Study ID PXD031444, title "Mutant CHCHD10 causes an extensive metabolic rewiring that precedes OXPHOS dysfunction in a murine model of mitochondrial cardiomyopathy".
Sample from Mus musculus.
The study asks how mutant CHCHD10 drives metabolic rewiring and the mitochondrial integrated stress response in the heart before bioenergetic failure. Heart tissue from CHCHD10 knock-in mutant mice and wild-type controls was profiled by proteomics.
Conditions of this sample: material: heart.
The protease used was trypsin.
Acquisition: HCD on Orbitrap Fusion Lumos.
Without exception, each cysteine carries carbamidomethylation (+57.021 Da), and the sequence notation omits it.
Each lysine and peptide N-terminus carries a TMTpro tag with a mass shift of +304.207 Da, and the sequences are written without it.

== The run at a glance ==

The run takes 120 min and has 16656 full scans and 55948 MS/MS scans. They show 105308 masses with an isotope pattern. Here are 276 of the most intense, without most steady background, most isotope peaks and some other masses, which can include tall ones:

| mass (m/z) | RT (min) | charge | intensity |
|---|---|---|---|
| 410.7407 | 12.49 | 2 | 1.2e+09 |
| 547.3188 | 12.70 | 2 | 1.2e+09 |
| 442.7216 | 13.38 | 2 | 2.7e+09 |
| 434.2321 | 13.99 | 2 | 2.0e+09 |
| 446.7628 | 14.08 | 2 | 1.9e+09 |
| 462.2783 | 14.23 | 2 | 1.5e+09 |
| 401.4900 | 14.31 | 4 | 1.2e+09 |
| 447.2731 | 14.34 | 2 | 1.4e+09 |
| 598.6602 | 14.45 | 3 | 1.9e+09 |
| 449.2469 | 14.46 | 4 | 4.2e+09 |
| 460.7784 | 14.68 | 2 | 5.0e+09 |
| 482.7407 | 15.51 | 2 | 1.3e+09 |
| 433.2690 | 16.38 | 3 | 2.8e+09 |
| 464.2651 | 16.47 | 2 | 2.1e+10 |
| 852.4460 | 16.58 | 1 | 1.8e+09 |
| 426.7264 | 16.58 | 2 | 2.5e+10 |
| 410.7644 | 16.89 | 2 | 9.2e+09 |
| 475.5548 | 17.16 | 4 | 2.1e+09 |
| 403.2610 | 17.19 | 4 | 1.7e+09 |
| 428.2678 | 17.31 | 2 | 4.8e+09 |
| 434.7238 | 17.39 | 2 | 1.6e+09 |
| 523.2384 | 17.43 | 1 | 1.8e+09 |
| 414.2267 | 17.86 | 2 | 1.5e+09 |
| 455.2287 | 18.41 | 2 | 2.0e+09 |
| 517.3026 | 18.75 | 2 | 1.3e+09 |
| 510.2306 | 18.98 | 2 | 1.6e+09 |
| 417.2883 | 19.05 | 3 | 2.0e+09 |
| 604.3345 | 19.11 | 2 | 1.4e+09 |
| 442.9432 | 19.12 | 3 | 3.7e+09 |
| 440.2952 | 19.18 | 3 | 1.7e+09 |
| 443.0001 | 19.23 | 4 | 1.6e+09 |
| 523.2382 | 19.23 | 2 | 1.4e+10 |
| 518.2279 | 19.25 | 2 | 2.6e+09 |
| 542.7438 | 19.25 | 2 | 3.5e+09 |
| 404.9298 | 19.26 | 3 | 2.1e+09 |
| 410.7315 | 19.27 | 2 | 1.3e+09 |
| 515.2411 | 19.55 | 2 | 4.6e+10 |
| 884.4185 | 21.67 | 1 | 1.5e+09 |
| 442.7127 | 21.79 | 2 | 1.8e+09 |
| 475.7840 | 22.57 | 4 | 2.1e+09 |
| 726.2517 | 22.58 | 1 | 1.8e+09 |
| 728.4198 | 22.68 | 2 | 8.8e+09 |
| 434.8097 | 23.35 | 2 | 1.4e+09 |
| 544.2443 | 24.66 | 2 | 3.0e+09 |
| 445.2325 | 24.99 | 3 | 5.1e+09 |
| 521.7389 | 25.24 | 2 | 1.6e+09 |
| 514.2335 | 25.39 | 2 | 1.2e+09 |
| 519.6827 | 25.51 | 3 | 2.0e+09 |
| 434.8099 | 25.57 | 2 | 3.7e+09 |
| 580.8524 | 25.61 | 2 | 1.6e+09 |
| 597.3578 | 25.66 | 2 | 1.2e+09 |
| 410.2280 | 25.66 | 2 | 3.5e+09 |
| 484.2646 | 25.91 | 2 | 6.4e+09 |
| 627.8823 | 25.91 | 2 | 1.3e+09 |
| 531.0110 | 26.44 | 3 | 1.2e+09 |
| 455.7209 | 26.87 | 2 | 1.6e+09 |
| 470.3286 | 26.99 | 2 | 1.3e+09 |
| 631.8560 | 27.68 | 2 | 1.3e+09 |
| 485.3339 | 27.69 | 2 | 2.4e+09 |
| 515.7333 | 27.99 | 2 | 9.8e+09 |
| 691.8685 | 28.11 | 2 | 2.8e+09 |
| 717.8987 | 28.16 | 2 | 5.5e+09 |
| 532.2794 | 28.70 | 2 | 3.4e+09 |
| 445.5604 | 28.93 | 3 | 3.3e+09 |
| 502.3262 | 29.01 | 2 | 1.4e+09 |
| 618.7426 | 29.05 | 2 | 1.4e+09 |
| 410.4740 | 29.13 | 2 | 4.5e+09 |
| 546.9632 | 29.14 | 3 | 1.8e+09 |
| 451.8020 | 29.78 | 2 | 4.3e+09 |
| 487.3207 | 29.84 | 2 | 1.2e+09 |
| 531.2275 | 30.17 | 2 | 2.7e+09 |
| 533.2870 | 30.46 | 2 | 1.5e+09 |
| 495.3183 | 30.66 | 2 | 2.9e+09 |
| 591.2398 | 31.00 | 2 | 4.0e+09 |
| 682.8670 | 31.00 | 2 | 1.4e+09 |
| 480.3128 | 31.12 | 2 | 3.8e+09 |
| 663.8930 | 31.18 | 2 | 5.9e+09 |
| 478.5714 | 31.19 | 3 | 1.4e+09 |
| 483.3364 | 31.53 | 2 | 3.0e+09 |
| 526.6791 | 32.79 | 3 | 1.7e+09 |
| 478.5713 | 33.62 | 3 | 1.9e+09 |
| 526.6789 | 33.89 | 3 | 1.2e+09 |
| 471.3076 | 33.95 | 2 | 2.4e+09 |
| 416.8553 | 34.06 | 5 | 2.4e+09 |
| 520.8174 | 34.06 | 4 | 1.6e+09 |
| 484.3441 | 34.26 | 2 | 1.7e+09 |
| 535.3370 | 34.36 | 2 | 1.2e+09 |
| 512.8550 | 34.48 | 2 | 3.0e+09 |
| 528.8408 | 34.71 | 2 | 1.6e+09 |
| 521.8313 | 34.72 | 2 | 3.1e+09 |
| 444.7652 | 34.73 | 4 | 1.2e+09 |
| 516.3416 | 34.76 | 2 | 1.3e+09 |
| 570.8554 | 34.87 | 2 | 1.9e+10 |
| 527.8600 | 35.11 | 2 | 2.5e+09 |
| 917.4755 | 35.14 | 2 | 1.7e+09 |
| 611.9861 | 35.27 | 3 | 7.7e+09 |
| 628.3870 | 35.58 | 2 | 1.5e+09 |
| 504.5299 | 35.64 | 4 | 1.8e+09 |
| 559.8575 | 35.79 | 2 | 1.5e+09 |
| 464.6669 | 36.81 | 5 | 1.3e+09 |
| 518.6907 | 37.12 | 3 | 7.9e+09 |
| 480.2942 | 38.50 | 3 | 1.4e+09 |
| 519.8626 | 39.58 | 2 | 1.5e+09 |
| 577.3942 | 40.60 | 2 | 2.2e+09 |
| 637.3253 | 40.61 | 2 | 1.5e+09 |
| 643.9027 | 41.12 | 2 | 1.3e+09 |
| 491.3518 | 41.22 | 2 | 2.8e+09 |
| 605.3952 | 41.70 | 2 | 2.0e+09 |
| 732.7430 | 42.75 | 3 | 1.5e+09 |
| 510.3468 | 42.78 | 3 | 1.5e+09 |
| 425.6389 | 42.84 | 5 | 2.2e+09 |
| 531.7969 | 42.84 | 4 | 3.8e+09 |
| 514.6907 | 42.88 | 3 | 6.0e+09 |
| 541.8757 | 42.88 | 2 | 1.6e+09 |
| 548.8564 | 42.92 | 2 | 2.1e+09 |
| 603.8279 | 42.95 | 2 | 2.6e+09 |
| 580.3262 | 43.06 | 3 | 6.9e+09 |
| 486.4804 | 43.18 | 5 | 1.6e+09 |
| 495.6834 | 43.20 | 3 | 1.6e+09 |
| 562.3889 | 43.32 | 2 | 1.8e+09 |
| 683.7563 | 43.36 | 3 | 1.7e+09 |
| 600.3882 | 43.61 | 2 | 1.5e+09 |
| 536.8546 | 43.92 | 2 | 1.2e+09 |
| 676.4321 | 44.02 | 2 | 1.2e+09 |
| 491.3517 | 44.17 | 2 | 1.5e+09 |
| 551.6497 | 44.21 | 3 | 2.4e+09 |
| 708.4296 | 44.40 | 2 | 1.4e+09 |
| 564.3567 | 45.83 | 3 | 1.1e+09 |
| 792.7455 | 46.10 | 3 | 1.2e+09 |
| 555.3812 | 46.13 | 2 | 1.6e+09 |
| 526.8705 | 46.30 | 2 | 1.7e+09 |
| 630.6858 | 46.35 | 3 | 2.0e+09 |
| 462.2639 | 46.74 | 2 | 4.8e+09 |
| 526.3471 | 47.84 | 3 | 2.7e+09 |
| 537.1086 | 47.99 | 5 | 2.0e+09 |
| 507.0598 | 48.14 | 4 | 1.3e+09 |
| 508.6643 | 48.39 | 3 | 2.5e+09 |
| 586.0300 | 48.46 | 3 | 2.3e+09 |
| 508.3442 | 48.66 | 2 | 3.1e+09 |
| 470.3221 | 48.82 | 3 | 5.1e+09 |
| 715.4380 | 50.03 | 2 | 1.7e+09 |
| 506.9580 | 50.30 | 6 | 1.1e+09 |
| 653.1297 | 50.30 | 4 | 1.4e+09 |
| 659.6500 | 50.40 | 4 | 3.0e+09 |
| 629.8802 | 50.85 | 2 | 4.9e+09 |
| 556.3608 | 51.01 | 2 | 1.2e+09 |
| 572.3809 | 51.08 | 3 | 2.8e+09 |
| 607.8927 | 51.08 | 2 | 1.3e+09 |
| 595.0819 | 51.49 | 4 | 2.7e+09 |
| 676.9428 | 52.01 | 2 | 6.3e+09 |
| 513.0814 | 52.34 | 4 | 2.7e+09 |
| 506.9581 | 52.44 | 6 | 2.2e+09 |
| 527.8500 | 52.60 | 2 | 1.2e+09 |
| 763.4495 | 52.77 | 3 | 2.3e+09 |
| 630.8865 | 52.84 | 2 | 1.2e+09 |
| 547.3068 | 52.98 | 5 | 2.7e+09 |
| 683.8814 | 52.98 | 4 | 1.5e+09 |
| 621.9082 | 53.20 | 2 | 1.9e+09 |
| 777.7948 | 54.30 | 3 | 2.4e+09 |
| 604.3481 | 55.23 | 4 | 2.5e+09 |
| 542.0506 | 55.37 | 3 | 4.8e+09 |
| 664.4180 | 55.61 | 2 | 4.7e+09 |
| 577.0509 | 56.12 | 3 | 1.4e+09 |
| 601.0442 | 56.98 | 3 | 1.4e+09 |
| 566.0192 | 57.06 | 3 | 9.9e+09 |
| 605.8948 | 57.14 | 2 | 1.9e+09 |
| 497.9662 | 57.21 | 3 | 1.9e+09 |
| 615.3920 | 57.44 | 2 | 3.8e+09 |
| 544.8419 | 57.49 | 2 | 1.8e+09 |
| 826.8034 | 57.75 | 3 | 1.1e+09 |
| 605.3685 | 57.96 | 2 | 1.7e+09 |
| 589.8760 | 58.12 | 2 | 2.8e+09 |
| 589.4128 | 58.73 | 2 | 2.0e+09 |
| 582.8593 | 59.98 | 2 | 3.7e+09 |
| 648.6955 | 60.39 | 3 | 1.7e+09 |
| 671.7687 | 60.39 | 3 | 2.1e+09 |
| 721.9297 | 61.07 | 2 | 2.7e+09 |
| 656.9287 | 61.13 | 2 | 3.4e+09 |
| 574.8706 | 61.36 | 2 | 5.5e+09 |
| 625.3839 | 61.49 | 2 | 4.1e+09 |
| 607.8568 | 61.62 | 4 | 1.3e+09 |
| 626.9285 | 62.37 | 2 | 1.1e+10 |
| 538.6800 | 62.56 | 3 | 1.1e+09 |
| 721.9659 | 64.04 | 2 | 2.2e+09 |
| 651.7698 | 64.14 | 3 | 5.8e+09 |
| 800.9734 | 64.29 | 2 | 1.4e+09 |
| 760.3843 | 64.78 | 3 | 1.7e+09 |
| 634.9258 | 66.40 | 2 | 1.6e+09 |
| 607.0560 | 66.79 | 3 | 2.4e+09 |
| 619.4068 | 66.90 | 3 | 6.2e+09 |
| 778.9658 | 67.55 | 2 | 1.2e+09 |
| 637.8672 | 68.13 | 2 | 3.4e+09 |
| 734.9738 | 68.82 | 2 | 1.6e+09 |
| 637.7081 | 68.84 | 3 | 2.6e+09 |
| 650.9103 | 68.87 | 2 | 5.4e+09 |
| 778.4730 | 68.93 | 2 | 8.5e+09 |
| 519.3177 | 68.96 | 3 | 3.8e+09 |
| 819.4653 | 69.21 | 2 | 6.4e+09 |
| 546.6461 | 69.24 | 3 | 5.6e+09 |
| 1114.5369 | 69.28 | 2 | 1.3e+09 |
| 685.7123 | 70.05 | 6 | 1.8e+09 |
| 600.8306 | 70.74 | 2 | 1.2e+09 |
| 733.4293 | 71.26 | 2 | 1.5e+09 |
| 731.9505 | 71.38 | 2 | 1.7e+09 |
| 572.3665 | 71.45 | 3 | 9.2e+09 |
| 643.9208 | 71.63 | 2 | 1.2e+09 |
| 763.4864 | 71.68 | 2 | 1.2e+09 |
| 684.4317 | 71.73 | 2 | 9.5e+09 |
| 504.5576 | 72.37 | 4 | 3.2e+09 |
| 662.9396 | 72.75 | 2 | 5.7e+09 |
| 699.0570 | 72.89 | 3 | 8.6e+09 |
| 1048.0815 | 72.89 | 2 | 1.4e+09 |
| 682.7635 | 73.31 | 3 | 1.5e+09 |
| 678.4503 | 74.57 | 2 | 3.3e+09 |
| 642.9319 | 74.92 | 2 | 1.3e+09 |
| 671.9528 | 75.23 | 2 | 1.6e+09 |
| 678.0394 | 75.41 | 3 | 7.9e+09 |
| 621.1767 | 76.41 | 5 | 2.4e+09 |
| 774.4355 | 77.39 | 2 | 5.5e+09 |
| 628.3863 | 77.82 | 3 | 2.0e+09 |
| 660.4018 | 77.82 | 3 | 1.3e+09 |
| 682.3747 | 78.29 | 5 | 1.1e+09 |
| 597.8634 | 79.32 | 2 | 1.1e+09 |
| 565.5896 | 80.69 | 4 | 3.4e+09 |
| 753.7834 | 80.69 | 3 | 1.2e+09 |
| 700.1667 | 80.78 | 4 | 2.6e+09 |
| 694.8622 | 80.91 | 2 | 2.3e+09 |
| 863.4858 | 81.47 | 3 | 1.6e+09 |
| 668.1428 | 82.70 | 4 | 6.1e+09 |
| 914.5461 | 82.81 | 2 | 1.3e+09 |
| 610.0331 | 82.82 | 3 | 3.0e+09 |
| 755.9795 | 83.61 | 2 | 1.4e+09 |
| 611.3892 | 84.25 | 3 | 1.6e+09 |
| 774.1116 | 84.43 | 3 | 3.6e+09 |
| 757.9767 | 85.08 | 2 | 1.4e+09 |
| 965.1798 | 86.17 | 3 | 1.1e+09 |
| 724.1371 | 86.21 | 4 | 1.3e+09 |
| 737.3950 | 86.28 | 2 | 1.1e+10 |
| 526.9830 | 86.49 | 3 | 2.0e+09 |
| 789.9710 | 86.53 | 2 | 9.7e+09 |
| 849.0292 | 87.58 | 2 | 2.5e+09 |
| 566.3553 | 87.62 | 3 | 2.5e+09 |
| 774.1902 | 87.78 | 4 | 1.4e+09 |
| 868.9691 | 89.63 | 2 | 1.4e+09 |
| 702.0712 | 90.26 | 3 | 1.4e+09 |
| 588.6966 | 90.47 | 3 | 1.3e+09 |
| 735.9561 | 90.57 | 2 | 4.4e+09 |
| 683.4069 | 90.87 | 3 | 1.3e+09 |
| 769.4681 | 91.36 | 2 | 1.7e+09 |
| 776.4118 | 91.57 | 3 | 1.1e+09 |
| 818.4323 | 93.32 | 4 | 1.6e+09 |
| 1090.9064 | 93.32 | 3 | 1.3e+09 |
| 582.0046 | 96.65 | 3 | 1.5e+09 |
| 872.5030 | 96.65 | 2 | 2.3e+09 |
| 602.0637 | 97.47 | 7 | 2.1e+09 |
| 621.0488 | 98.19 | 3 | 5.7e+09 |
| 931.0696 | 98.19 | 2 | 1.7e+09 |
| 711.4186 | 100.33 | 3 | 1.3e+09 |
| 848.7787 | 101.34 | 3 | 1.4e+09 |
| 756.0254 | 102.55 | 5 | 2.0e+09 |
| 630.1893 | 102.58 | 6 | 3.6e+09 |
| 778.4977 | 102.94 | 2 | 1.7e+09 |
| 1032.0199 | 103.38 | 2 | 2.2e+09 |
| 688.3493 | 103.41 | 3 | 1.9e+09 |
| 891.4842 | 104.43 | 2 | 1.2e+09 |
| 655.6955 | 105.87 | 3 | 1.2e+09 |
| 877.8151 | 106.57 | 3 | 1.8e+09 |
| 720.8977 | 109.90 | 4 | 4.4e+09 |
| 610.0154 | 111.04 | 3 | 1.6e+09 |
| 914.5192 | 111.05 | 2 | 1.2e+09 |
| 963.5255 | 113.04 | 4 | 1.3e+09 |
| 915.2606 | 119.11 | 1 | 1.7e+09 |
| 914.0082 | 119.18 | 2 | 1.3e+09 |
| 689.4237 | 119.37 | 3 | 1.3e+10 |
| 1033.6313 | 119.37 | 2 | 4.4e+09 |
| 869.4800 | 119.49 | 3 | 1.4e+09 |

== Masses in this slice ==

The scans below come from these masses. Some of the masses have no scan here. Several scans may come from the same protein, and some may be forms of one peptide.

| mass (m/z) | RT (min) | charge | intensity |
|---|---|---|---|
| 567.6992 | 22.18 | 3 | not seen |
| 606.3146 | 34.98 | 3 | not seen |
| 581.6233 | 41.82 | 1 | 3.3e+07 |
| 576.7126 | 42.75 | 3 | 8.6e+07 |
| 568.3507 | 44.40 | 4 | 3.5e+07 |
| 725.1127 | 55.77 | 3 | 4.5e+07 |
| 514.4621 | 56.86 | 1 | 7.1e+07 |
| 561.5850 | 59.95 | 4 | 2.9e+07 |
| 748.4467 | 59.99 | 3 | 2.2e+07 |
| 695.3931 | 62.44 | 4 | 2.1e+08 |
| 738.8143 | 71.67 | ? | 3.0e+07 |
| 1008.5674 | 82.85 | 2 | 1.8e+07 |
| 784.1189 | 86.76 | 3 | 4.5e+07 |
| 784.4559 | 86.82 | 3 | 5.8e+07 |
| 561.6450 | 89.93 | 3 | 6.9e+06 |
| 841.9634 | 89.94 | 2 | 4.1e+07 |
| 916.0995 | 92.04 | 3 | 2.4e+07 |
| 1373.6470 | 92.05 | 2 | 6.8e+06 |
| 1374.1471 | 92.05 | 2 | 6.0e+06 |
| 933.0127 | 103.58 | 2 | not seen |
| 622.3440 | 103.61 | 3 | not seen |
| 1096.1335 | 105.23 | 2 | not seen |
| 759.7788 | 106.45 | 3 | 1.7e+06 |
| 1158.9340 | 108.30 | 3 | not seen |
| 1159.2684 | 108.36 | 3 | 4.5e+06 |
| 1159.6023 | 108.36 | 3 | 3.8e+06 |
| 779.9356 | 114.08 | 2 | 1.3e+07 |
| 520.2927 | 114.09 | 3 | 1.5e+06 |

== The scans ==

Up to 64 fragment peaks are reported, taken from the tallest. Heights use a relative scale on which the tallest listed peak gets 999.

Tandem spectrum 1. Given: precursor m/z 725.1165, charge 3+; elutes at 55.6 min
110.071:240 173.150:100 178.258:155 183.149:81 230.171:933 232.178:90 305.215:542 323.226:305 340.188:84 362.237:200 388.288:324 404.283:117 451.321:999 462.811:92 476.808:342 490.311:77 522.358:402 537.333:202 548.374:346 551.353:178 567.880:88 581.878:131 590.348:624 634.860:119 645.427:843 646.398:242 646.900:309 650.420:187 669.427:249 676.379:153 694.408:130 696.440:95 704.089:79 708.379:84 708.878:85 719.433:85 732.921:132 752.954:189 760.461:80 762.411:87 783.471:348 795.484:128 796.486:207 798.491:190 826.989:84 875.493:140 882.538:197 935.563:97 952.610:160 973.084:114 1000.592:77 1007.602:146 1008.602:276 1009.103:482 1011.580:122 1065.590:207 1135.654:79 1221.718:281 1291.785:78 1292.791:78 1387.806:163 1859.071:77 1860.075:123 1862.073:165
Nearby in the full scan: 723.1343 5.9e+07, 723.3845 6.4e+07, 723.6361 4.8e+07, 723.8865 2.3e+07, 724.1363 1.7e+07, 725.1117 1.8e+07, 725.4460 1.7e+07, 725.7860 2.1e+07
Sequence: GTGKPLEVNFAK
Confidence in the match: 90%
From: Laminin subunit alpha-2 (Lama2, Q60675)
What each peak is:
* 451.321 = y1
* 305.215 = intact tag
* 522.358 = y2
* 783.471 = y4
* 476.808 = b4^2+
* 646.900 = b7^2+ isotope
* 1221.718 = y8
* 669.427 = y3
* 646.398 = b7^2+
* 362.237 = b1
* 882.538 = y5
* 752.954 = b9^2+
* 952.610 = b4
* 581.878 = b6^2+
* 1011.580 = y6
* 719.433 = precursor-17^3+
* 340.188 = int. PLE
* 1292.791 = b7 isotope
* 1291.785 = b7

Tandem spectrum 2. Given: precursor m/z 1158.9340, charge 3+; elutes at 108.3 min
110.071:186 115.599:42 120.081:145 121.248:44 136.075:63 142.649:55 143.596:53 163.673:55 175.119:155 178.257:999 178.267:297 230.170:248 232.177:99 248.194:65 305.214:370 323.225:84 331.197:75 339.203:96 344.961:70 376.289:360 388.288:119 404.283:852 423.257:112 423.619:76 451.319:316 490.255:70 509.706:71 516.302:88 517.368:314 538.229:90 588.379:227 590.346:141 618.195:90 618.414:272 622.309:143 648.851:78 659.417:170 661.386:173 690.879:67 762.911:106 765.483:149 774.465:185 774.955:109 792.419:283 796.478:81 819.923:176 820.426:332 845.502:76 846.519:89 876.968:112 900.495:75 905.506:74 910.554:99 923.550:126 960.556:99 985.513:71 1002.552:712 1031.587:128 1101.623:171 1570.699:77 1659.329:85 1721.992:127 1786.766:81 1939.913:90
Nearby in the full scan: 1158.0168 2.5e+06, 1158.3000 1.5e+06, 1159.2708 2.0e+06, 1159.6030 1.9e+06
Sequence: VITFTGCMGETYFDNKPIGLWNFR
Confidence in the match: 90%
From: Laminin subunit alpha-2 (Lama2, Q60675)
What each peak is:
* 404.283 = b1
* 1002.552 = y8
* 305.214 = intact tag
* 376.289 = a1
* 517.368 = b2
* 792.419 = y6
* 618.414 = b3
* 175.119 = y1
* 765.483 = b4
* 120.081 = imm. F
* 622.309 = y4
* 923.550 = b6
* 774.955 = y10^2+
* 905.506 = y7
* 136.075 = imm. Y
Likely also present: VADALANAAGHLDDLPGALSALSDLHAHK (3+), giving y1 451.319, y2 588.379, b3 590.346, y3 659.417, b4 661.386, b5 774.465, y4 796.478, b6 845.502, b9 1101.623

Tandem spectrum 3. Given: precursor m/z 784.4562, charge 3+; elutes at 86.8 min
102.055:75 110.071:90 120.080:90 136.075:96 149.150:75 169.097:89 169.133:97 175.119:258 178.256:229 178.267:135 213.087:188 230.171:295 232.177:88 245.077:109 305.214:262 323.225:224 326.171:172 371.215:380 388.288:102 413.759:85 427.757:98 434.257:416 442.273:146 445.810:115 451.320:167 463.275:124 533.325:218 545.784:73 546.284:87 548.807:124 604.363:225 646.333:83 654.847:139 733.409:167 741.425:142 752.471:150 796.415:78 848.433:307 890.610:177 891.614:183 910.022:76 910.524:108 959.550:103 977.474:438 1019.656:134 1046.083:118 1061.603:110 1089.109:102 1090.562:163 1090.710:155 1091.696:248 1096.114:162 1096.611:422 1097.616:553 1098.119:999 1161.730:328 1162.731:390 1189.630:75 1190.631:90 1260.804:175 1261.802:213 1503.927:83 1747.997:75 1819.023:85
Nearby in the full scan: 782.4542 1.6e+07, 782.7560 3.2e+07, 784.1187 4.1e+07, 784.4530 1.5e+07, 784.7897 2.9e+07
Sequence: EVAEDELVAAEGLLKR selected as M+1
Confidence in the match: 99%
From: Laminin subunit alpha-2 (Lama2, Q60675)
What each peak is:
* 977.474 = b6
* 434.257 = b1
* 1162.731 = y8 isotope
* 1161.730 = y8
* 848.433 = b5
* 305.214 = intact tag
* 175.119 = y1
* 604.363 = b3
* 533.325 = b2
* 1261.802 = y9 isotope
* 891.614 = y5 isotope
* 890.610 = y5
* 1260.804 = y9
* 733.409 = b4
* 1090.562 = b7
* 1019.656 = y6
* 445.810 = y5^2+
* 1190.631 = b8 isotope
* 1189.630 = b8
* 102.055 = imm. E

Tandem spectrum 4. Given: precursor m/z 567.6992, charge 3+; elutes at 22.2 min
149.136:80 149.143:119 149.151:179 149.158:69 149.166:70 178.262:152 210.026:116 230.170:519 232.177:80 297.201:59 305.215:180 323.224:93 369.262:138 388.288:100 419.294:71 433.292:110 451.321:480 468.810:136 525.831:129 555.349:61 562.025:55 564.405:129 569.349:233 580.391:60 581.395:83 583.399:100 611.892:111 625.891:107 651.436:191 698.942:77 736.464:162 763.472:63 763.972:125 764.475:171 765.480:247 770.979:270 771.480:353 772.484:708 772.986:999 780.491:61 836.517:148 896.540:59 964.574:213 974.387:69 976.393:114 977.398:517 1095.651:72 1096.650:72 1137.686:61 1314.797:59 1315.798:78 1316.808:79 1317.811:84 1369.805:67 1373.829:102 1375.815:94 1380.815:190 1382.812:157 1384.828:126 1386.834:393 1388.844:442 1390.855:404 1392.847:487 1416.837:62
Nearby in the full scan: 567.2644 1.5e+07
Sequence: KQANSIK
Confidence in the match: 99%
From: Laminin subunit alpha-2 (Lama2, Q60675)
What each peak is:
* 451.321 = y1
* 765.480 = y4
* 569.349 = b5^2+
* 964.574 = y6
* 651.436 = y3
* 305.215 = intact tag
* 836.517 = y5
* 369.262 = b1^2+
* 468.810 = b3^2+
* 525.831 = b4^2+
* 564.405 = y2
* 433.292 = b2^2+
* 625.891 = b6^2+
* 1137.686 = b5
* 562.025 = precursor-17^3+

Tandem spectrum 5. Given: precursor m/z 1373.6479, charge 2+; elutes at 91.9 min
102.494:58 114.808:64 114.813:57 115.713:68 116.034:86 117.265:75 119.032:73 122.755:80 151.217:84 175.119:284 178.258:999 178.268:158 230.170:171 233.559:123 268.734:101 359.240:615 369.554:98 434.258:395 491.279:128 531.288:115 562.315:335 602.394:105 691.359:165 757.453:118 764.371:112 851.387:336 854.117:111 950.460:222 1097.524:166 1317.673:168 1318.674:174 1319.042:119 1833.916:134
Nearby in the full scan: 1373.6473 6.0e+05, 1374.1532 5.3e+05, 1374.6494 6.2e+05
Sequence: EGAECVFCGDECTGLLLGDLAR
Confidence in the match: 99%
From: Laminin subunit alpha-2 (Lama2, Q60675)
What each peak is:
* 359.240 = y3
* 434.258 = b1
* 851.387 = b5
* 562.315 = b3
* 175.119 = y1
* 950.460 = b6
* 1318.674 = y12 isotope
* 1317.673 = y12
* 1097.524 = b7
* 691.359 = b4
* 491.279 = b2
* 757.453 = y7
* 531.288 = y5

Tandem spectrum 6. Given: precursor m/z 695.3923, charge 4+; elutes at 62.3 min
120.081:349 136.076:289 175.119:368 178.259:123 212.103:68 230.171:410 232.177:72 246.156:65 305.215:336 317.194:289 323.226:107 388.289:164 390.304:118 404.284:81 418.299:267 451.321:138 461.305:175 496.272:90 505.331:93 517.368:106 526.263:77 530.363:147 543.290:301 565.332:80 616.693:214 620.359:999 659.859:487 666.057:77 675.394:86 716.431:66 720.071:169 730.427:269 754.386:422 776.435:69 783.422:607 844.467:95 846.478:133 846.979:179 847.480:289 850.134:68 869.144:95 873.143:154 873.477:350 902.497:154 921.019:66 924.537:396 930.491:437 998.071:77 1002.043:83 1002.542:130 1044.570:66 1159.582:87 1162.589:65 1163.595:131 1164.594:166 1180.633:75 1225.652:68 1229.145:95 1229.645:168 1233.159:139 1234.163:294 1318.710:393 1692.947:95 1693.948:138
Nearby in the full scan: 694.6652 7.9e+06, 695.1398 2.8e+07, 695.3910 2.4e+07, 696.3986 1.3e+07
Sequence: no reliable match

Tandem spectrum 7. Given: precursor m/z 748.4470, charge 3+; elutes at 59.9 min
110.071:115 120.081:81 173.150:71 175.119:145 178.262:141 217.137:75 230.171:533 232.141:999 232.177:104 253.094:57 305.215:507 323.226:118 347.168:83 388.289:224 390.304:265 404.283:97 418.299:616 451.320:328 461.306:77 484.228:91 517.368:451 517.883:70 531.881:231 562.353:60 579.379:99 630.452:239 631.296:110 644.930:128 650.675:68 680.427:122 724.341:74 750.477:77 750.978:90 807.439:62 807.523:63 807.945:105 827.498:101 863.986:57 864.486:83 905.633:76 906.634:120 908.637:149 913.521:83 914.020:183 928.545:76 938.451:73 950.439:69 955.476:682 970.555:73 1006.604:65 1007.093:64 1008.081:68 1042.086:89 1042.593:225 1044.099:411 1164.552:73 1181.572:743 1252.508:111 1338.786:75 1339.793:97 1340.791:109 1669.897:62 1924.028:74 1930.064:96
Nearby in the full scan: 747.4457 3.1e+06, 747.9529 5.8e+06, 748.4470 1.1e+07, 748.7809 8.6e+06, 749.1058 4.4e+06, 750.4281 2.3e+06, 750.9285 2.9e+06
Sequence: IVIKPEPNLFHDGR
Confidence in the match: 99%
From: Laminin subunit alpha-2 (Lama2, Q60675)
What each peak is:
* 232.141 = y2
* 1181.572 = y10
* 955.476 = y8
* 418.299 = b1
* 305.215 = intact tag
* 517.368 = b2
* 390.304 = a1
* 630.452 = b3
* 531.881 = b4^2+
* 175.119 = y1
* 644.930 = b6^2+
* 110.071 = imm. H
* 631.296 = y5
* 807.945 = y11^2+ isotope
* 484.228 = y4
* 750.978 = b8^2+ isotope
* 347.168 = y3
* 864.486 = y12^2+ isotope
* 913.521 = y13^2+
* 120.081 = imm. F
* 750.477 = b8^2+
* 724.341 = int. PNLFHD
* 938.451 = y8-17
* 1164.552 = y10-17
* 1006.604 = b12^2+
* 807.439 = y11^2+
* 253.094 = int. HD
* 863.986 = y12^2+

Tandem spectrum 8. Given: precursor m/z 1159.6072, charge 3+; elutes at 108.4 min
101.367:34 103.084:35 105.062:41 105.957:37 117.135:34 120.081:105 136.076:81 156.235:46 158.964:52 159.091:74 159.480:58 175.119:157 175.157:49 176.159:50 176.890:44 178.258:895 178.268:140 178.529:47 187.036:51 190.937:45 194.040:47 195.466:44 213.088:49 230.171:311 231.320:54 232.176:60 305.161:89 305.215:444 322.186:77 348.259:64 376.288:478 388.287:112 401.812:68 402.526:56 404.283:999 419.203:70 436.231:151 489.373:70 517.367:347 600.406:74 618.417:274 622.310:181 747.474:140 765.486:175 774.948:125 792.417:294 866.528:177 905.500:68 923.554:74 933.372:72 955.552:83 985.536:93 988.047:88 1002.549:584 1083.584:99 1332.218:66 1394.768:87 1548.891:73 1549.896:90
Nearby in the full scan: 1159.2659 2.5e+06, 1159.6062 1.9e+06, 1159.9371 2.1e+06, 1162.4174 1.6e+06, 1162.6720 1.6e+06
Sequence: VITFTGCMGETYFDNKPIGLWNFR selected as M+2
Confidence in the match: 99%
From: Laminin subunit alpha-2 (Lama2, Q60675)
What each peak is:
* 404.283 = b1
* 1002.549 = y8
* 376.288 = a1
* 305.215 = intact tag
* 517.367 = b2
* 792.417 = y6
* 618.417 = b3
* 622.310 = y4
* 866.528 = b5
* 765.486 = b4
* 175.119 = y1
* 436.231 = y3
* 747.474 = b4-18
* 774.948 = y10^2+
* 120.081 = imm. F
* 1083.584 = b7
* 1549.896 = y10 isotope
* 305.161 = y2-17
* 136.076 = imm. Y
* 322.186 = y2
* 923.554 = b6
* 159.091 = imm. W
* 600.406 = b3-18
* 1548.891 = y10
* 419.203 = y3-17
* 489.373 = a2
* 905.500 = y7

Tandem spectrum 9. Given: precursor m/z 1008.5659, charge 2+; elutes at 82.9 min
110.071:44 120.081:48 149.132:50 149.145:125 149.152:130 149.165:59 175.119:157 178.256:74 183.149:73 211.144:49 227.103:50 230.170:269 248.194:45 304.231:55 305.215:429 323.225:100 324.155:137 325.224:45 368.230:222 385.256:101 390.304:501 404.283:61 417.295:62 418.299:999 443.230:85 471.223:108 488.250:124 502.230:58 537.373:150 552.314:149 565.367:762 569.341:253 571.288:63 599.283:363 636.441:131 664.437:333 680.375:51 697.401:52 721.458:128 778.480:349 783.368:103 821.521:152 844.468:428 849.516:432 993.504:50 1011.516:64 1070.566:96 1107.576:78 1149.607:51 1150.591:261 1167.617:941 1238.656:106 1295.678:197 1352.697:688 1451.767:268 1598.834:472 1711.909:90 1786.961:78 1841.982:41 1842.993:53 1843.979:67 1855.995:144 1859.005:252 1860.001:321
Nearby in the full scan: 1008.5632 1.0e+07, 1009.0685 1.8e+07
Sequence: LFVGGAPPEFQPSPLR
Confidence in the match: 99%
From: Laminin subunit alpha-2 (Lama2, Q60675)
What each peak is:
* 418.299 = b1
* 1167.617 = y10
* 565.367 = b2
* 1352.697 = y13
* 390.304 = a1
* 1598.834 = y15
* 849.516 = b6
* 305.215 = intact tag
* 844.468 = y7
* 599.283 = int. PPEFQ
* 778.480 = b5
* 664.437 = b3
* 1451.767 = y14
* 1150.591 = y10-17
* 569.341 = y5
* 368.230 = y3-17
* 1295.678 = y12
* 175.119 = y1
* 821.521 = a6
* 537.373 = a2
* 552.314 = y5-17
* 324.155 = int. PPE
* 636.441 = a3
* 721.458 = b4
* 471.223 = int. PPEF
* 1238.656 = y11
* 385.256 = y3
* 1070.566 = y9
* 1711.909 = b14-17
* 183.149 = int. PL-28
* 502.230 = int. PEFQ
* 697.401 = y6
* 680.375 = y6-17
* 1149.607 = y10-18
* 227.103 = int. PE
* 211.144 = int. PL
* 120.081 = imm. F

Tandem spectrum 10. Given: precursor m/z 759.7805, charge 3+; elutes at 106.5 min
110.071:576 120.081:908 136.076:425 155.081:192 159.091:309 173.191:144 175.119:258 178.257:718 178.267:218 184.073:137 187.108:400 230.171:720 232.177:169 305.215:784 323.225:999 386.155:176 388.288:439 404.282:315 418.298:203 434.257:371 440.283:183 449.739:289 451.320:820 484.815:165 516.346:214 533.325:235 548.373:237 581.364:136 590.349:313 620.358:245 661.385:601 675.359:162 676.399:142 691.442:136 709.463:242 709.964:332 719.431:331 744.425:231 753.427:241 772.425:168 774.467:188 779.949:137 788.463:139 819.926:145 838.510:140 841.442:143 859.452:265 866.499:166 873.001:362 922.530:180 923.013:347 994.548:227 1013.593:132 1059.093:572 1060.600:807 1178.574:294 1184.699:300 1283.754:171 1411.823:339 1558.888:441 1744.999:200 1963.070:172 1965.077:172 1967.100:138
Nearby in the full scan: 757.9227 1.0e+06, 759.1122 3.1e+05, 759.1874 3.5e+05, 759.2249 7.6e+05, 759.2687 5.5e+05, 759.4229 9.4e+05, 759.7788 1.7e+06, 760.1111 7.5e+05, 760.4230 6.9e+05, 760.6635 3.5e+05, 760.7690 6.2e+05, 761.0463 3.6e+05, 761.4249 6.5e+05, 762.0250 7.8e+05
Sequence: EVSVFGAVSELFTRK
Confidence in the match: 90%
From: Hydroxymethylglutaryl-CoA lyase, mitochondrial (Hmgcl, P38060)
What each peak is:
* 120.081 = imm. F
* 451.320 = y1
* 305.215 = intact tag
* 1558.888 = y11
* 434.257 = b1
* 873.001 = y13^2+
* 1411.823 = y10
* 719.431 = b4
* 1184.699 = y7
* 620.358 = b3
* 533.325 = b2
* 994.548 = b7
* 1744.999 = y13
* 922.530 = y14^2+
* 1283.754 = y8
* 866.499 = b5
* 484.815 = y5^2+
* 838.510 = y4-17
* 779.949 = y11^2+
* 691.442 = y3-17

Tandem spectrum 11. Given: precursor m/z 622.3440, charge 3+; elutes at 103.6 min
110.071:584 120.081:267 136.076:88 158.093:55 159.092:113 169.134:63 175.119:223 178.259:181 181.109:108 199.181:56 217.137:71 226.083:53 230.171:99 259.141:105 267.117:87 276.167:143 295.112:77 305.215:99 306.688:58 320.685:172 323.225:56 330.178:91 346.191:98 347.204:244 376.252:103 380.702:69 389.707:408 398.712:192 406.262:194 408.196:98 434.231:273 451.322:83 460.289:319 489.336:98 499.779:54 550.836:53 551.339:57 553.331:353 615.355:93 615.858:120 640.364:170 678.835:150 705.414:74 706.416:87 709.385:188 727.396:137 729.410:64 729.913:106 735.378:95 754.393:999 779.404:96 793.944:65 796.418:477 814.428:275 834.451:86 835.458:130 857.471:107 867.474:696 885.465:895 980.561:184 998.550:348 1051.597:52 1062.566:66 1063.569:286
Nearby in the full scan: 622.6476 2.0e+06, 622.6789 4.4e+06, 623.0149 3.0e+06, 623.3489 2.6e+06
Sequence: TFSSSALLMYLATR
Confidence in the match: 99%
From: Laminin subunit alpha-2 (Lama2, Q60675)
What each peak is:
* 754.393 = y6
* 885.465 = b6
* 867.474 = y7
* 796.418 = b5-18
* 553.331 = b2
* 998.550 = b7
* 460.289 = y4
* 814.428 = b5
* 120.081 = imm. F
* 347.204 = y3
* 175.119 = y1
* 406.262 = b1
* 709.385 = b4-18
* 980.561 = y8
* 640.364 = b3
* 276.167 = y2
* 727.396 = b4
* 857.471 = a6
* 259.141 = y2-17
* 305.215 = intact tag
* 408.196 = int. LMY
* 330.178 = y3-17
* 136.076 = imm. Y
* 267.117 = int. MY-28
* 295.112 = int. MY
* 158.093 = y1-17
* 1051.597 = y9

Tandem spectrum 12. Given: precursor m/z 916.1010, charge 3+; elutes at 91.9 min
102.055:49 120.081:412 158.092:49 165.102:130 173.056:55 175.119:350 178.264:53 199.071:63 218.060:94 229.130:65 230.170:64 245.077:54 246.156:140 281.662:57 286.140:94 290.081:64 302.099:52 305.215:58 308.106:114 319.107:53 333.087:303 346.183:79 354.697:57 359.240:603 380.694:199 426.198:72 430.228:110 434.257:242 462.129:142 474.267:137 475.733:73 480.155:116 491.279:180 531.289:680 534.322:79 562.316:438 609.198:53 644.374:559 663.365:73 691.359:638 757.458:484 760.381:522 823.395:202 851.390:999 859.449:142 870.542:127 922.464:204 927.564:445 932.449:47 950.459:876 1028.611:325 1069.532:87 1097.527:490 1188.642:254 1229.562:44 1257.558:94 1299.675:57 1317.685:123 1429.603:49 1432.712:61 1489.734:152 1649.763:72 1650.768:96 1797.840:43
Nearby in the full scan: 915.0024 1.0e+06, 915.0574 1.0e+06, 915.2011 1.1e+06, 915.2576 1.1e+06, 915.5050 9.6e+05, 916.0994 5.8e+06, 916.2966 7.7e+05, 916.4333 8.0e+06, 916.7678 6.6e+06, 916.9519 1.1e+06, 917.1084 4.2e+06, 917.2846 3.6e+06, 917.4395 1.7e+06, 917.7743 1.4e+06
The same neutral mass as scan 5, at another charge and at about the same time. The peaks in common include that scan's b5, b6, b7, y1, y3, y5, y7 and y12.
Sequence: EGAECVFCGDECTGLLLGDLAR
Confidence in the match: 99%
From: Laminin subunit alpha-2 (Lama2, Q60675)
What each peak is:
* 851.390 = b5
* 950.459 = b6
* 531.289 = y5
* 691.359 = b4
* 359.240 = y3
* 644.374 = y6
* 1097.527 = b7
* 757.458 = y7
* 927.564 = y9
* 562.316 = b3
* 120.081 = imm. F
* 175.119 = y1
* 1028.611 = y10
* 333.087 = int. CGD
* 1188.642 = y11
* 434.257 = b1
* 922.464 = a6
* 823.395 = a5
* 491.279 = b2
* 1489.734 = y14
* 462.129 = int. CGDE
* 246.156 = y2
* 474.267 = y4
* 870.542 = y8
* 1317.685 = y12
* 480.155 = int. FCGD
* 308.106 = int. FC
* 1650.768 = y15 isotope
* 286.140 = int. LGD
* 1257.558 = b8
* 218.060 = int. CG
* 1069.532 = a7
* 534.322 = a3
* 663.365 = a4
* 1649.763 = y15
* 229.130 = y2-17
* 290.081 = int. EC
* 1432.712 = y13
* 305.215 = intact tag
* 1299.675 = y12-18
* 173.056 = int. GD
* 245.077 = int. DE
* 319.107 = int. CTG
* 302.099 = int. GDE
* 102.055 = imm. E
* 158.092 = y1-17
* 1429.603 = b10
* 932.449 = b6-18
* 1229.562 = a8

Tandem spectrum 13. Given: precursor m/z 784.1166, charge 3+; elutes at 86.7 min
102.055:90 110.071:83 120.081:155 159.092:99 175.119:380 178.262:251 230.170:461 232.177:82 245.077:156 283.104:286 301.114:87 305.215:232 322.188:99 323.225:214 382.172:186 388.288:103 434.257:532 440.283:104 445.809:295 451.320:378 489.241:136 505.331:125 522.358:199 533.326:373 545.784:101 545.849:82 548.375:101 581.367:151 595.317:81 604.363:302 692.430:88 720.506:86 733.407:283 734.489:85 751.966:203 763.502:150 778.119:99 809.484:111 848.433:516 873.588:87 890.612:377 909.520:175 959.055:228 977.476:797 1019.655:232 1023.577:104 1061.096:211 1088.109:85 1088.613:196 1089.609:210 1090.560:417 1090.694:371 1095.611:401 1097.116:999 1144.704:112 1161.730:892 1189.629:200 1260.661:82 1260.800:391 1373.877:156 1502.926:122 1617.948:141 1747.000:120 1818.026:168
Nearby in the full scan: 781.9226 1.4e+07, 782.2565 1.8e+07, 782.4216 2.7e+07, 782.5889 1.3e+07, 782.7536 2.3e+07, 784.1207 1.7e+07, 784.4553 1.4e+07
Sequence: EVAEDELVAAEGLLKR
Confidence in the match: 90%
From: Laminin subunit alpha-2 (Lama2, Q60675)
What each peak is:
* 1161.730 = y8
* 977.476 = b6
* 434.257 = b1
* 848.433 = b5
* 1090.560 = b7
* 1260.800 = y9
* 175.119 = y1
* 890.612 = y5
* 533.326 = b2
* 1090.694 = y7
* 604.363 = b3
* 445.809 = y5^2+
* 733.407 = b4
* 305.215 = intact tag
* 1019.655 = y6
* 959.055 = y15^2+
* 751.966 = y11^2+
* 1189.629 = b8
* 1088.613 = b15^2+
* 909.520 = y14^2+
* 1818.026 = y14
* 245.077 = int. ED
* 1373.877 = y10
* 581.367 = y8^2+
* 1617.948 = y12
* 505.331 = a2
* 1502.926 = y11
* 1747.000 = y13
* 1144.704 = y8-17
* 809.484 = y12^2+
* 778.119 = precursor-18^3+
* 102.055 = imm. E
* 873.588 = y5-17
* 720.506 = y3
* 1260.661 = b9
* 545.849 = y7^2+

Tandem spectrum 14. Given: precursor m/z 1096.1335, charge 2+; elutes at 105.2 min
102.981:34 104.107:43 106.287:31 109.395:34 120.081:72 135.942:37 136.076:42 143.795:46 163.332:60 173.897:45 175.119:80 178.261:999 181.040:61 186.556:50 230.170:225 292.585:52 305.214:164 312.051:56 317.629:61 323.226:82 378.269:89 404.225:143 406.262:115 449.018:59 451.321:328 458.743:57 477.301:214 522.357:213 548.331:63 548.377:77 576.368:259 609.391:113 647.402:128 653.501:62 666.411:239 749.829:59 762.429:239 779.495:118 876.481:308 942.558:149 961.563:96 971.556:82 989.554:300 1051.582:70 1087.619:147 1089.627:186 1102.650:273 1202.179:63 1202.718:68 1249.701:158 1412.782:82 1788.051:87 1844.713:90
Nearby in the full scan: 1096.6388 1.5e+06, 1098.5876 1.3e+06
Sequence: TAVADNLLFYLGSAK
Confidence in the match: 99%
From: Laminin subunit alpha-2 (Lama2, Q60675)
What each peak is:
* 451.321 = y1
* 876.481 = b6
* 989.554 = b7
* 1102.650 = b8
* 576.368 = b3
* 666.411 = y4
* 762.429 = b5
* 477.301 = b2
* 522.357 = y2
* 1089.627 = y7
* 305.214 = intact tag
* 1249.701 = b9
* 942.558 = y6
* 1087.619 = precursor-17^2+
* 647.402 = b4
* 779.495 = y5
* 406.262 = b1
* 609.391 = y3
* 961.563 = a7
* 378.269 = a1
* 971.556 = b7-18
* 1412.782 = b10
* 548.377 = a3
* 120.081 = imm. F
* 1202.718 = y8
* 136.076 = imm. Y

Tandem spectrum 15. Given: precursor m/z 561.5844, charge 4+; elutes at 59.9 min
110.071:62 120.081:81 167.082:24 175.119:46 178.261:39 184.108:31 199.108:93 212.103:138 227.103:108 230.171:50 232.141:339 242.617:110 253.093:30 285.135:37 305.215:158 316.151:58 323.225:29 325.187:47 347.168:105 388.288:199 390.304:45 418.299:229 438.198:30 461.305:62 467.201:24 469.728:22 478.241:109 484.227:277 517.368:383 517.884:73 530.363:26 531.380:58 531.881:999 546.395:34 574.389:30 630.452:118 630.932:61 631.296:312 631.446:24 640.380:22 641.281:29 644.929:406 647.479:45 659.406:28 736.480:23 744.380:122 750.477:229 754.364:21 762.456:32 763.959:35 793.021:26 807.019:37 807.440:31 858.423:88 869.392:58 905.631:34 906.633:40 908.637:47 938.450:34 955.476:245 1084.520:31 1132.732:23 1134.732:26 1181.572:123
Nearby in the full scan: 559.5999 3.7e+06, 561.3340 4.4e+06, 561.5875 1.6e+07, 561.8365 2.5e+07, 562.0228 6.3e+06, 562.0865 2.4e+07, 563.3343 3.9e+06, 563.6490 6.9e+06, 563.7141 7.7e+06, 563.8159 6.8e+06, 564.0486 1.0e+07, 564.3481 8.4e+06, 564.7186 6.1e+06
Same neutral mass as scan 7, in a different charge state and at about the same time. Recurring here: that scan's y1, y2, y3, y4, y5, y8, y10 and y11^2+.
Sequence: IVIKPEPNLFHDGR
Confidence in the match: 99%
From: Laminin subunit alpha-2 (Lama2, Q60675)
What each peak is:
* 531.881 = b4^2+
* 644.929 = b6^2+
* 517.368 = b2
* 232.141 = y2
* 631.296 = y5
* 484.227 = y4
* 955.476 = y8
* 418.299 = b1
* 750.477 = b8^2+
* 305.215 = intact tag
* 212.103 = int. PN
* 1181.572 = y10
* 744.380 = y6
* 630.452 = b3
* 242.617 = y4^2+
* 478.241 = y8^2+
* 227.103 = int. PE
* 347.168 = y3
* 199.108 = int. PE-28
* 858.423 = y7
* 120.081 = imm. F
* 110.071 = imm. H
* 316.151 = y5^2+
* 325.187 = int. PNL
* 175.119 = y1
* 390.304 = a1
* 285.135 = int. FH
* 807.019 = b9^2+
* 938.450 = y8-17
* 546.395 = int. IK
* 807.440 = y11^2+
* 1084.520 = y9
* 184.108 = int. PN-28
* 438.198 = int. PEPN
* 253.093 = int. HD
* 659.406 = int. KPE
* 530.363 = int. KP
* 467.201 = y4-17
* 469.728 = y8-17^2+

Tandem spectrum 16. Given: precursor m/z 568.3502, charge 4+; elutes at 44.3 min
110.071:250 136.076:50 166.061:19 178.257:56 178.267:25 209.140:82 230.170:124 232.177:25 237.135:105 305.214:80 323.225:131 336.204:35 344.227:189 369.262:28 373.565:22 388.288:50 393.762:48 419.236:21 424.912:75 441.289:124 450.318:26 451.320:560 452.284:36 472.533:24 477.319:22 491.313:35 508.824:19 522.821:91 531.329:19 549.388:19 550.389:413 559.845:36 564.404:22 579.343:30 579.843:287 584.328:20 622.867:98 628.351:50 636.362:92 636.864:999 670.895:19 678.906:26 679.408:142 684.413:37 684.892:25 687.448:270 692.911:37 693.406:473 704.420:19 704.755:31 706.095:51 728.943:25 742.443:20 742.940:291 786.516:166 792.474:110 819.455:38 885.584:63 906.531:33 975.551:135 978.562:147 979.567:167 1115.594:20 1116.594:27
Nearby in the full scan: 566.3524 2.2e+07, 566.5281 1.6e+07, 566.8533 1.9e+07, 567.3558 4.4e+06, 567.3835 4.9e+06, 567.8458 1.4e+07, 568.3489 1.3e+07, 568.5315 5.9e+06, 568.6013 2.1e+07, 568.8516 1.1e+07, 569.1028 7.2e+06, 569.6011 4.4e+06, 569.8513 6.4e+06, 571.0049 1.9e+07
Sequence: KGSYNNIVVHVK
Confidence in the match: 99%
From: Laminin subunit alpha-2 (Lama2, Q60675)
What each peak is:
* 636.864 = b6^2+
* 451.320 = y1
* 693.406 = b7^2+
* 550.389 = y2
* 742.940 = b8^2+
* 579.843 = b5^2+
* 687.448 = y3
* 110.071 = imm. H
* 344.227 = y3^2+
* 786.516 = y4
* 441.289 = b3^2+
* 792.474 = b9^2+
* 237.135 = int. VH
* 522.821 = b4^2+
* 209.140 = int. VH-28
* 305.214 = intact tag
* 885.584 = y5
* 628.351 = b6-17^2+
* 136.076 = imm. Y
* 393.762 = y4^2+
* 336.204 = int. VVH
* 369.262 = b1^2+
* 684.892 = b7-17^2+

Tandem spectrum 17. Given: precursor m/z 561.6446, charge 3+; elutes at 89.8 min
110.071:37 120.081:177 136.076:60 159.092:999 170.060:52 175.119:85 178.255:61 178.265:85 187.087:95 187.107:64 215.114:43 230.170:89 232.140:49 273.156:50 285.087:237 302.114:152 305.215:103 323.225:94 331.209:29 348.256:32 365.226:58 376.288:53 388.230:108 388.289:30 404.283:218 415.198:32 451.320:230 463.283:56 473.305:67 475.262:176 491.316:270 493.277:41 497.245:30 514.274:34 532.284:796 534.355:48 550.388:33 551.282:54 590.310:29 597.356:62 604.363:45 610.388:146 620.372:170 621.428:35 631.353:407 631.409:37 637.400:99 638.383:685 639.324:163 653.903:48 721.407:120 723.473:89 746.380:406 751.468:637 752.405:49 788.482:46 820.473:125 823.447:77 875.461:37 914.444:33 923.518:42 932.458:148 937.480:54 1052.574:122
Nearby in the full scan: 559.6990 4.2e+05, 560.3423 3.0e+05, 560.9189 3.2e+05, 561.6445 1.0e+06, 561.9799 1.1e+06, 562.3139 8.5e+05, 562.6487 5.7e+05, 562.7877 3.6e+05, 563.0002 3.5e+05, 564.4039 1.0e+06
Sequence: VSFLWDVGSGVGR
Confidence in the match: 99%
From: Laminin subunit alpha-2 (Lama2, Q60675)
What each peak is:
* 159.092 = imm. W
* 532.284 = y6
* 638.383 = b3
* 751.468 = b4
* 631.353 = y7
* 746.380 = y8
* 491.316 = b2
* 404.283 = b1
* 120.081 = imm. F
* 475.262 = y5
* 620.372 = b3-18
* 302.114 = int. WD
* 932.458 = y9
* 610.388 = a3
* 1052.574 = b6
* 388.230 = y4
* 305.215 = intact tag
* 723.473 = a4
* 175.119 = y1
* 473.305 = b2-18
* 376.288 = a1
* 232.140 = y2
* 215.114 = y2-17
* 514.274 = y6-18
* 914.444 = y9-18
* 415.198 = int. LWD
* 331.209 = y3

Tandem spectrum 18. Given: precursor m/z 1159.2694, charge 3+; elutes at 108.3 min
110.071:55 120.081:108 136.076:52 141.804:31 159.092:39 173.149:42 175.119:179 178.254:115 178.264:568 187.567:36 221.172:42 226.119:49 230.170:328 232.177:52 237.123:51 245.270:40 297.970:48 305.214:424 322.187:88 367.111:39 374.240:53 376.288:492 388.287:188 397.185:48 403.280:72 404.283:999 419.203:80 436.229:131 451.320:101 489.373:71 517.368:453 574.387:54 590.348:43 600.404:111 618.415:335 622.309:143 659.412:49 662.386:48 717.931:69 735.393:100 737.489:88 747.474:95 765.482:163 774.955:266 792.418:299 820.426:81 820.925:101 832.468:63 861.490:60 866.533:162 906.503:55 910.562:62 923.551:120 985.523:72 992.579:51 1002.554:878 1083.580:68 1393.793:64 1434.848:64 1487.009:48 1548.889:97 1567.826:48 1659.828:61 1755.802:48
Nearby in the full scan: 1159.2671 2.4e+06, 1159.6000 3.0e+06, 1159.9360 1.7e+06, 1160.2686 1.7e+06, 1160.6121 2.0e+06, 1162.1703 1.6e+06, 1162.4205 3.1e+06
Sequence: VITFTGCMGETYFDNKPIGLWNFR selected as M+1
Confidence in the match: 99%
From: Laminin subunit alpha-2 (Lama2, Q60675)
What each peak is:
* 404.283 = b1
* 1002.554 = y8
* 376.288 = a1
* 517.368 = b2
* 305.214 = intact tag
* 618.415 = b3
* 792.418 = y6
* 774.955 = y10^2+
* 175.119 = y1
* 765.482 = b4
* 866.533 = b5
* 622.309 = y4
* 436.229 = y3
* 923.551 = b6
* 600.404 = b3-18
* 120.081 = imm. F
* 735.393 = y5
* 1548.889 = y10
* 747.474 = b4-18
* 322.187 = y2
* 737.489 = a4
* 419.203 = y3-17
* 985.523 = y8-17
* 489.373 = a2
* 717.931 = y9^2+
* 1083.580 = b7
* 1434.848 = y9
* 832.468 = y11^2+
* 136.076 = imm. Y
* 159.092 = imm. W

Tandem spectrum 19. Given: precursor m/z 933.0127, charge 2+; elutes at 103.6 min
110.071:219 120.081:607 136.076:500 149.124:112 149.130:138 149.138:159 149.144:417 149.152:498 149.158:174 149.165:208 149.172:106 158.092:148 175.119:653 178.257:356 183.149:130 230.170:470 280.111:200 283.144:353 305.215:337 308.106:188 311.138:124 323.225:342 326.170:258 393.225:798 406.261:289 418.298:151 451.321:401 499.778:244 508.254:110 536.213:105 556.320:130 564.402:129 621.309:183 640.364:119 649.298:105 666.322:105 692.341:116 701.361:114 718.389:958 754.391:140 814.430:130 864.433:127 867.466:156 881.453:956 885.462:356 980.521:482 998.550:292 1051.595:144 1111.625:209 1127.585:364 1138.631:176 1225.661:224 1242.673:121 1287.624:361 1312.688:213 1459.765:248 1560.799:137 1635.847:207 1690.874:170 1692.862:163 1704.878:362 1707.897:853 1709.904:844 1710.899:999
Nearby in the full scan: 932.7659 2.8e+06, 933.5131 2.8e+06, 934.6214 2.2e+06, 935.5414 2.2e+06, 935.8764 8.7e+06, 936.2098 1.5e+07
Same neutral mass as scan 11, in a different charge state and at about the same time. Shared peaks include that scan's b3, b5, b6, b7, y1, y6, y7 and y9.
Sequence: TFSSSALLMYLATR
Confidence in the match: 99%
From: Laminin subunit alpha-2 (Lama2, Q60675)
What each peak is:
* 175.119 = y1
* 120.081 = imm. F
* 136.076 = imm. Y
* 885.462 = b6
* 305.215 = intact tag
* 998.550 = b7
* 406.261 = b1
* 1459.765 = y13
* 1225.661 = y11
* 1312.688 = y12
* 1111.625 = b8
* 1138.631 = y10
* 867.466 = y7
* 158.092 = y1-17
* 1051.595 = y9
* 754.391 = y6
* 814.430 = b5
* 1242.673 = b9
* 640.364 = b3

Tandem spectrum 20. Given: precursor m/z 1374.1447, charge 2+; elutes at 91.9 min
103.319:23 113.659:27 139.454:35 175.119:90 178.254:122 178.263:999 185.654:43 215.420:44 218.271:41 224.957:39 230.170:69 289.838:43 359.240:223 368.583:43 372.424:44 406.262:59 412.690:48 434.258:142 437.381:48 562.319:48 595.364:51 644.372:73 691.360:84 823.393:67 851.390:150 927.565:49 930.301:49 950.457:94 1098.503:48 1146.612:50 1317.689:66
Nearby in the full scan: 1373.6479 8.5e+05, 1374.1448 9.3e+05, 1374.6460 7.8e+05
Sequence: EGAECVFCGDECTGLLLGDLAR selected as M+1
Confidence in the match: 90%
From: Laminin subunit alpha-2 (Lama2, Q60675)
What each peak is:
* 359.240 = y3
* 851.390 = b5
* 434.258 = b1
* 950.457 = b6
* 175.119 = y1
* 691.360 = b4
* 644.372 = y6
* 823.393 = a5
* 1317.689 = y12
* 406.262 = a1
* 927.565 = y9
* 562.319 = b3

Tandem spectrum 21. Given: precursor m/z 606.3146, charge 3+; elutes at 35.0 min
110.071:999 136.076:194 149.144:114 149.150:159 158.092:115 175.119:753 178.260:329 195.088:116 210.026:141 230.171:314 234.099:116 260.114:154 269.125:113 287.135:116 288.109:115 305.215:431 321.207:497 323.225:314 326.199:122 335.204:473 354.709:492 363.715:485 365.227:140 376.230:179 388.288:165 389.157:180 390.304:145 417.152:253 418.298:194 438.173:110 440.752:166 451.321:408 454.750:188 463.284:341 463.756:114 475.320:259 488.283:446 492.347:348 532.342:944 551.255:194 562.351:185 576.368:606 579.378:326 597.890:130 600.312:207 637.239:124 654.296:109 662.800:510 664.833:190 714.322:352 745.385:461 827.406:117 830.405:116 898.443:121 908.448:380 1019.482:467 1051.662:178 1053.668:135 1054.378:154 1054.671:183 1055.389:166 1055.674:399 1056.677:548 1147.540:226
Sequence: RAHEQGDVNTTER
Confidence in the match: 25%
From: Leucine-rich repeat- and IQ domain-containing protein 1 (Lrriq1, Q0P5X1), if the peptide is right
What each peak is:
* 110.071 = imm. H
* 532.342 = b2
* 175.119 = y1
* 335.204 = b3^2+
* 1019.482 = y9
* 600.312 = precursor-18^3+
* 454.750 = b5-18^2+
* 326.199 = b3-18^2+
* 287.135 = y2-17
* 158.092 = y1-17
* 463.756 = b5^2+

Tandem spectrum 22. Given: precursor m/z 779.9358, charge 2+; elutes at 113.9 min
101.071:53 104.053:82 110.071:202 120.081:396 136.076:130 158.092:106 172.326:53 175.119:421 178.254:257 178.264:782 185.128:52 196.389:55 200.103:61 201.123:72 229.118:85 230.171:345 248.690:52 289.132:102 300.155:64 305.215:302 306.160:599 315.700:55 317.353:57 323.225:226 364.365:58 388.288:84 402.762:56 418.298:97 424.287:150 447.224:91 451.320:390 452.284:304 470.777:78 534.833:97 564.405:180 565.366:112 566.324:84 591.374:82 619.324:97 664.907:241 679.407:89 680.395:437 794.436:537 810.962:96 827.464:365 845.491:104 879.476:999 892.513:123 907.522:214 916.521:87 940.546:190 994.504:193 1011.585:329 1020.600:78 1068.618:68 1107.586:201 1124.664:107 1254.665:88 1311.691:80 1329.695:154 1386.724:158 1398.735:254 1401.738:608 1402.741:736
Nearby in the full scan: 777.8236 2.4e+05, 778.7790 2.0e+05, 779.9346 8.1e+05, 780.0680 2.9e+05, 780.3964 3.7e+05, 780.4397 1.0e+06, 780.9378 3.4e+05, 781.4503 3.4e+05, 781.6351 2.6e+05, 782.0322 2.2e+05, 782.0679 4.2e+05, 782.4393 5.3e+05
Sequence: FIDFLAIEMR
Confidence in the match: 99%
From: Laminin subunit alpha-2 (Lama2, Q60675)
What each peak is:
* 879.476 = y7
* 306.160 = y2
* 680.395 = b3
* 175.119 = y1
* 120.081 = imm. F
* 827.464 = b4
* 1011.585 = b6
* 452.284 = b1
* 305.215 = intact tag
* 1107.586 = y9
* 994.504 = y8
* 940.546 = b5
* 424.287 = a1
* 565.366 = b2
* 1124.664 = b7
* 158.092 = y1-17
* 289.132 = y2-17
* 619.324 = y5
* 447.224 = int. DFLA
* 104.053 = imm. M

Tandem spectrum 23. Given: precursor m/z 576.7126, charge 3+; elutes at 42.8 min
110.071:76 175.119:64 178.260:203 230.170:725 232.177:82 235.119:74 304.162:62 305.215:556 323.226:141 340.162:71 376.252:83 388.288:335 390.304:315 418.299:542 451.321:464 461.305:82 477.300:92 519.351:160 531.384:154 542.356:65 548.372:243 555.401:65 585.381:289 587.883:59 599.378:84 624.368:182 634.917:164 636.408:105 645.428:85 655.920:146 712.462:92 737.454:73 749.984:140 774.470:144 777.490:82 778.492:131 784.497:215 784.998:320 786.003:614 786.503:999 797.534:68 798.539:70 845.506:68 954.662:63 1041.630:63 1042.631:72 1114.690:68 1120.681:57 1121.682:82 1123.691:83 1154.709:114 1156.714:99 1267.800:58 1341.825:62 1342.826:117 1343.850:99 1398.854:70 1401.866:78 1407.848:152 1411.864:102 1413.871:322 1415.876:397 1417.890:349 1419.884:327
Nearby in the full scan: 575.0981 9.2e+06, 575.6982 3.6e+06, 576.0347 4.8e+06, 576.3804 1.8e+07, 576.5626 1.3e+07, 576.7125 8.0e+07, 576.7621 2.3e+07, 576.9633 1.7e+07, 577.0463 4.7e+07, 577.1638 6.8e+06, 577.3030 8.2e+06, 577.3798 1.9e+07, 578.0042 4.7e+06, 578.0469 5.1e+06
Sequence: ILNEAKK
Confidence in the match: 99%
From: Laminin subunit alpha-2 (Lama2, Q60675)
What each peak is:
* 305.215 = intact tag
* 418.299 = b1
* 451.321 = y1
* 390.304 = a1
* 531.384 = b2
* 655.920 = y6^2+
* 774.470 = b4
* 645.428 = b3
* 599.378 = y5^2+
* 845.506 = b5
* 542.356 = y4^2+
* 954.662 = y3

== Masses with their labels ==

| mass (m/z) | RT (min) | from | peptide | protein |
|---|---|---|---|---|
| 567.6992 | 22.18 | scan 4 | KQANSIK | Lama2 |
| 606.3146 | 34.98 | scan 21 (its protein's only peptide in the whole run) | RAHEQGDVNTTER (only a guess) | Lrriq1, if the peptide is right (rests on one peptide) |
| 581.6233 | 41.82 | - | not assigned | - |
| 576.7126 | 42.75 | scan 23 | ILNEAKK | Lama2 |
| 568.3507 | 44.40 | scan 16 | KGSYNNIVVHVK | Lama2 |
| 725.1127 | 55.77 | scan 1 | GTGKPLEVNFAK | Lama2 |
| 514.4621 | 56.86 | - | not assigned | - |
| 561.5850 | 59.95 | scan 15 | IVIKPEPNLFHDGR | Lama2 |
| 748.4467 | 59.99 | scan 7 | IVIKPEPNLFHDGR | Lama2 |
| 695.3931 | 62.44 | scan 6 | not assigned | - |
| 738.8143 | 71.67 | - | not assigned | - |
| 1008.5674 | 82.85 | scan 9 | LFVGGAPPEFQPSPLR | Lama2 |
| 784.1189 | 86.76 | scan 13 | EVAEDELVAAEGLLKR | Lama2 |
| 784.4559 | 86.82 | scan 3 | EVAEDELVAAEGLLKR selected as M+1 | Lama2 |
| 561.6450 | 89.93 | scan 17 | VSFLWDVGSGVGR | Lama2 |
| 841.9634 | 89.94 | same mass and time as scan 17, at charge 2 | VSFLWDVGSGVGR | Lama2 |
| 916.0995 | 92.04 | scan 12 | EGAECVFCGDECTGLLLGDLAR | Lama2 |
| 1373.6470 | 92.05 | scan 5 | EGAECVFCGDECTGLLLGDLAR | Lama2 |
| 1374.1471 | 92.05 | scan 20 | EGAECVFCGDECTGLLLGDLAR selected as M+1 | Lama2 |
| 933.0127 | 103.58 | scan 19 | TFSSSALLMYLATR | Lama2 |
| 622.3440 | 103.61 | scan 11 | TFSSSALLMYLATR | Lama2 |
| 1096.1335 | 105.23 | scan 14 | TAVADNLLFYLGSAK | Lama2 |
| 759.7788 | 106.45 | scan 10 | EVSVFGAVSELFTRK | Hmgcl |
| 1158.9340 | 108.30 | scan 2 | VITFTGCMGETYFDNKPIGLWNFR | Lama2 |
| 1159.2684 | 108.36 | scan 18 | VITFTGCMGETYFDNKPIGLWNFR selected as M+1 | Lama2 |
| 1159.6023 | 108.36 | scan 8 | VITFTGCMGETYFDNKPIGLWNFR selected as M+2 | Lama2 |
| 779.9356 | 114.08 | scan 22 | FIDFLAIEMR | Lama2 |
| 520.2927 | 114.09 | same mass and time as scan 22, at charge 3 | FIDFLAIEMR | Lama2 |

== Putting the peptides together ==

- Scans 1, 2, 3, 4, 5, 7, 8, 9, 11, 12, 13, 14, 15, 16, 17, 18, 19, 20, 22 and 23: 13 peptides of Laminin subunit alpha-2 (Lama2, Q60675). These scans cover residues 1563-1584, 1734-1749, 1973-1979, 2135-2141, 2160-2196, 2200-2212, 2292-2315, 2366-2379, 2605-2618, 2656-2671 and 3092-3103 of its 3118 residues.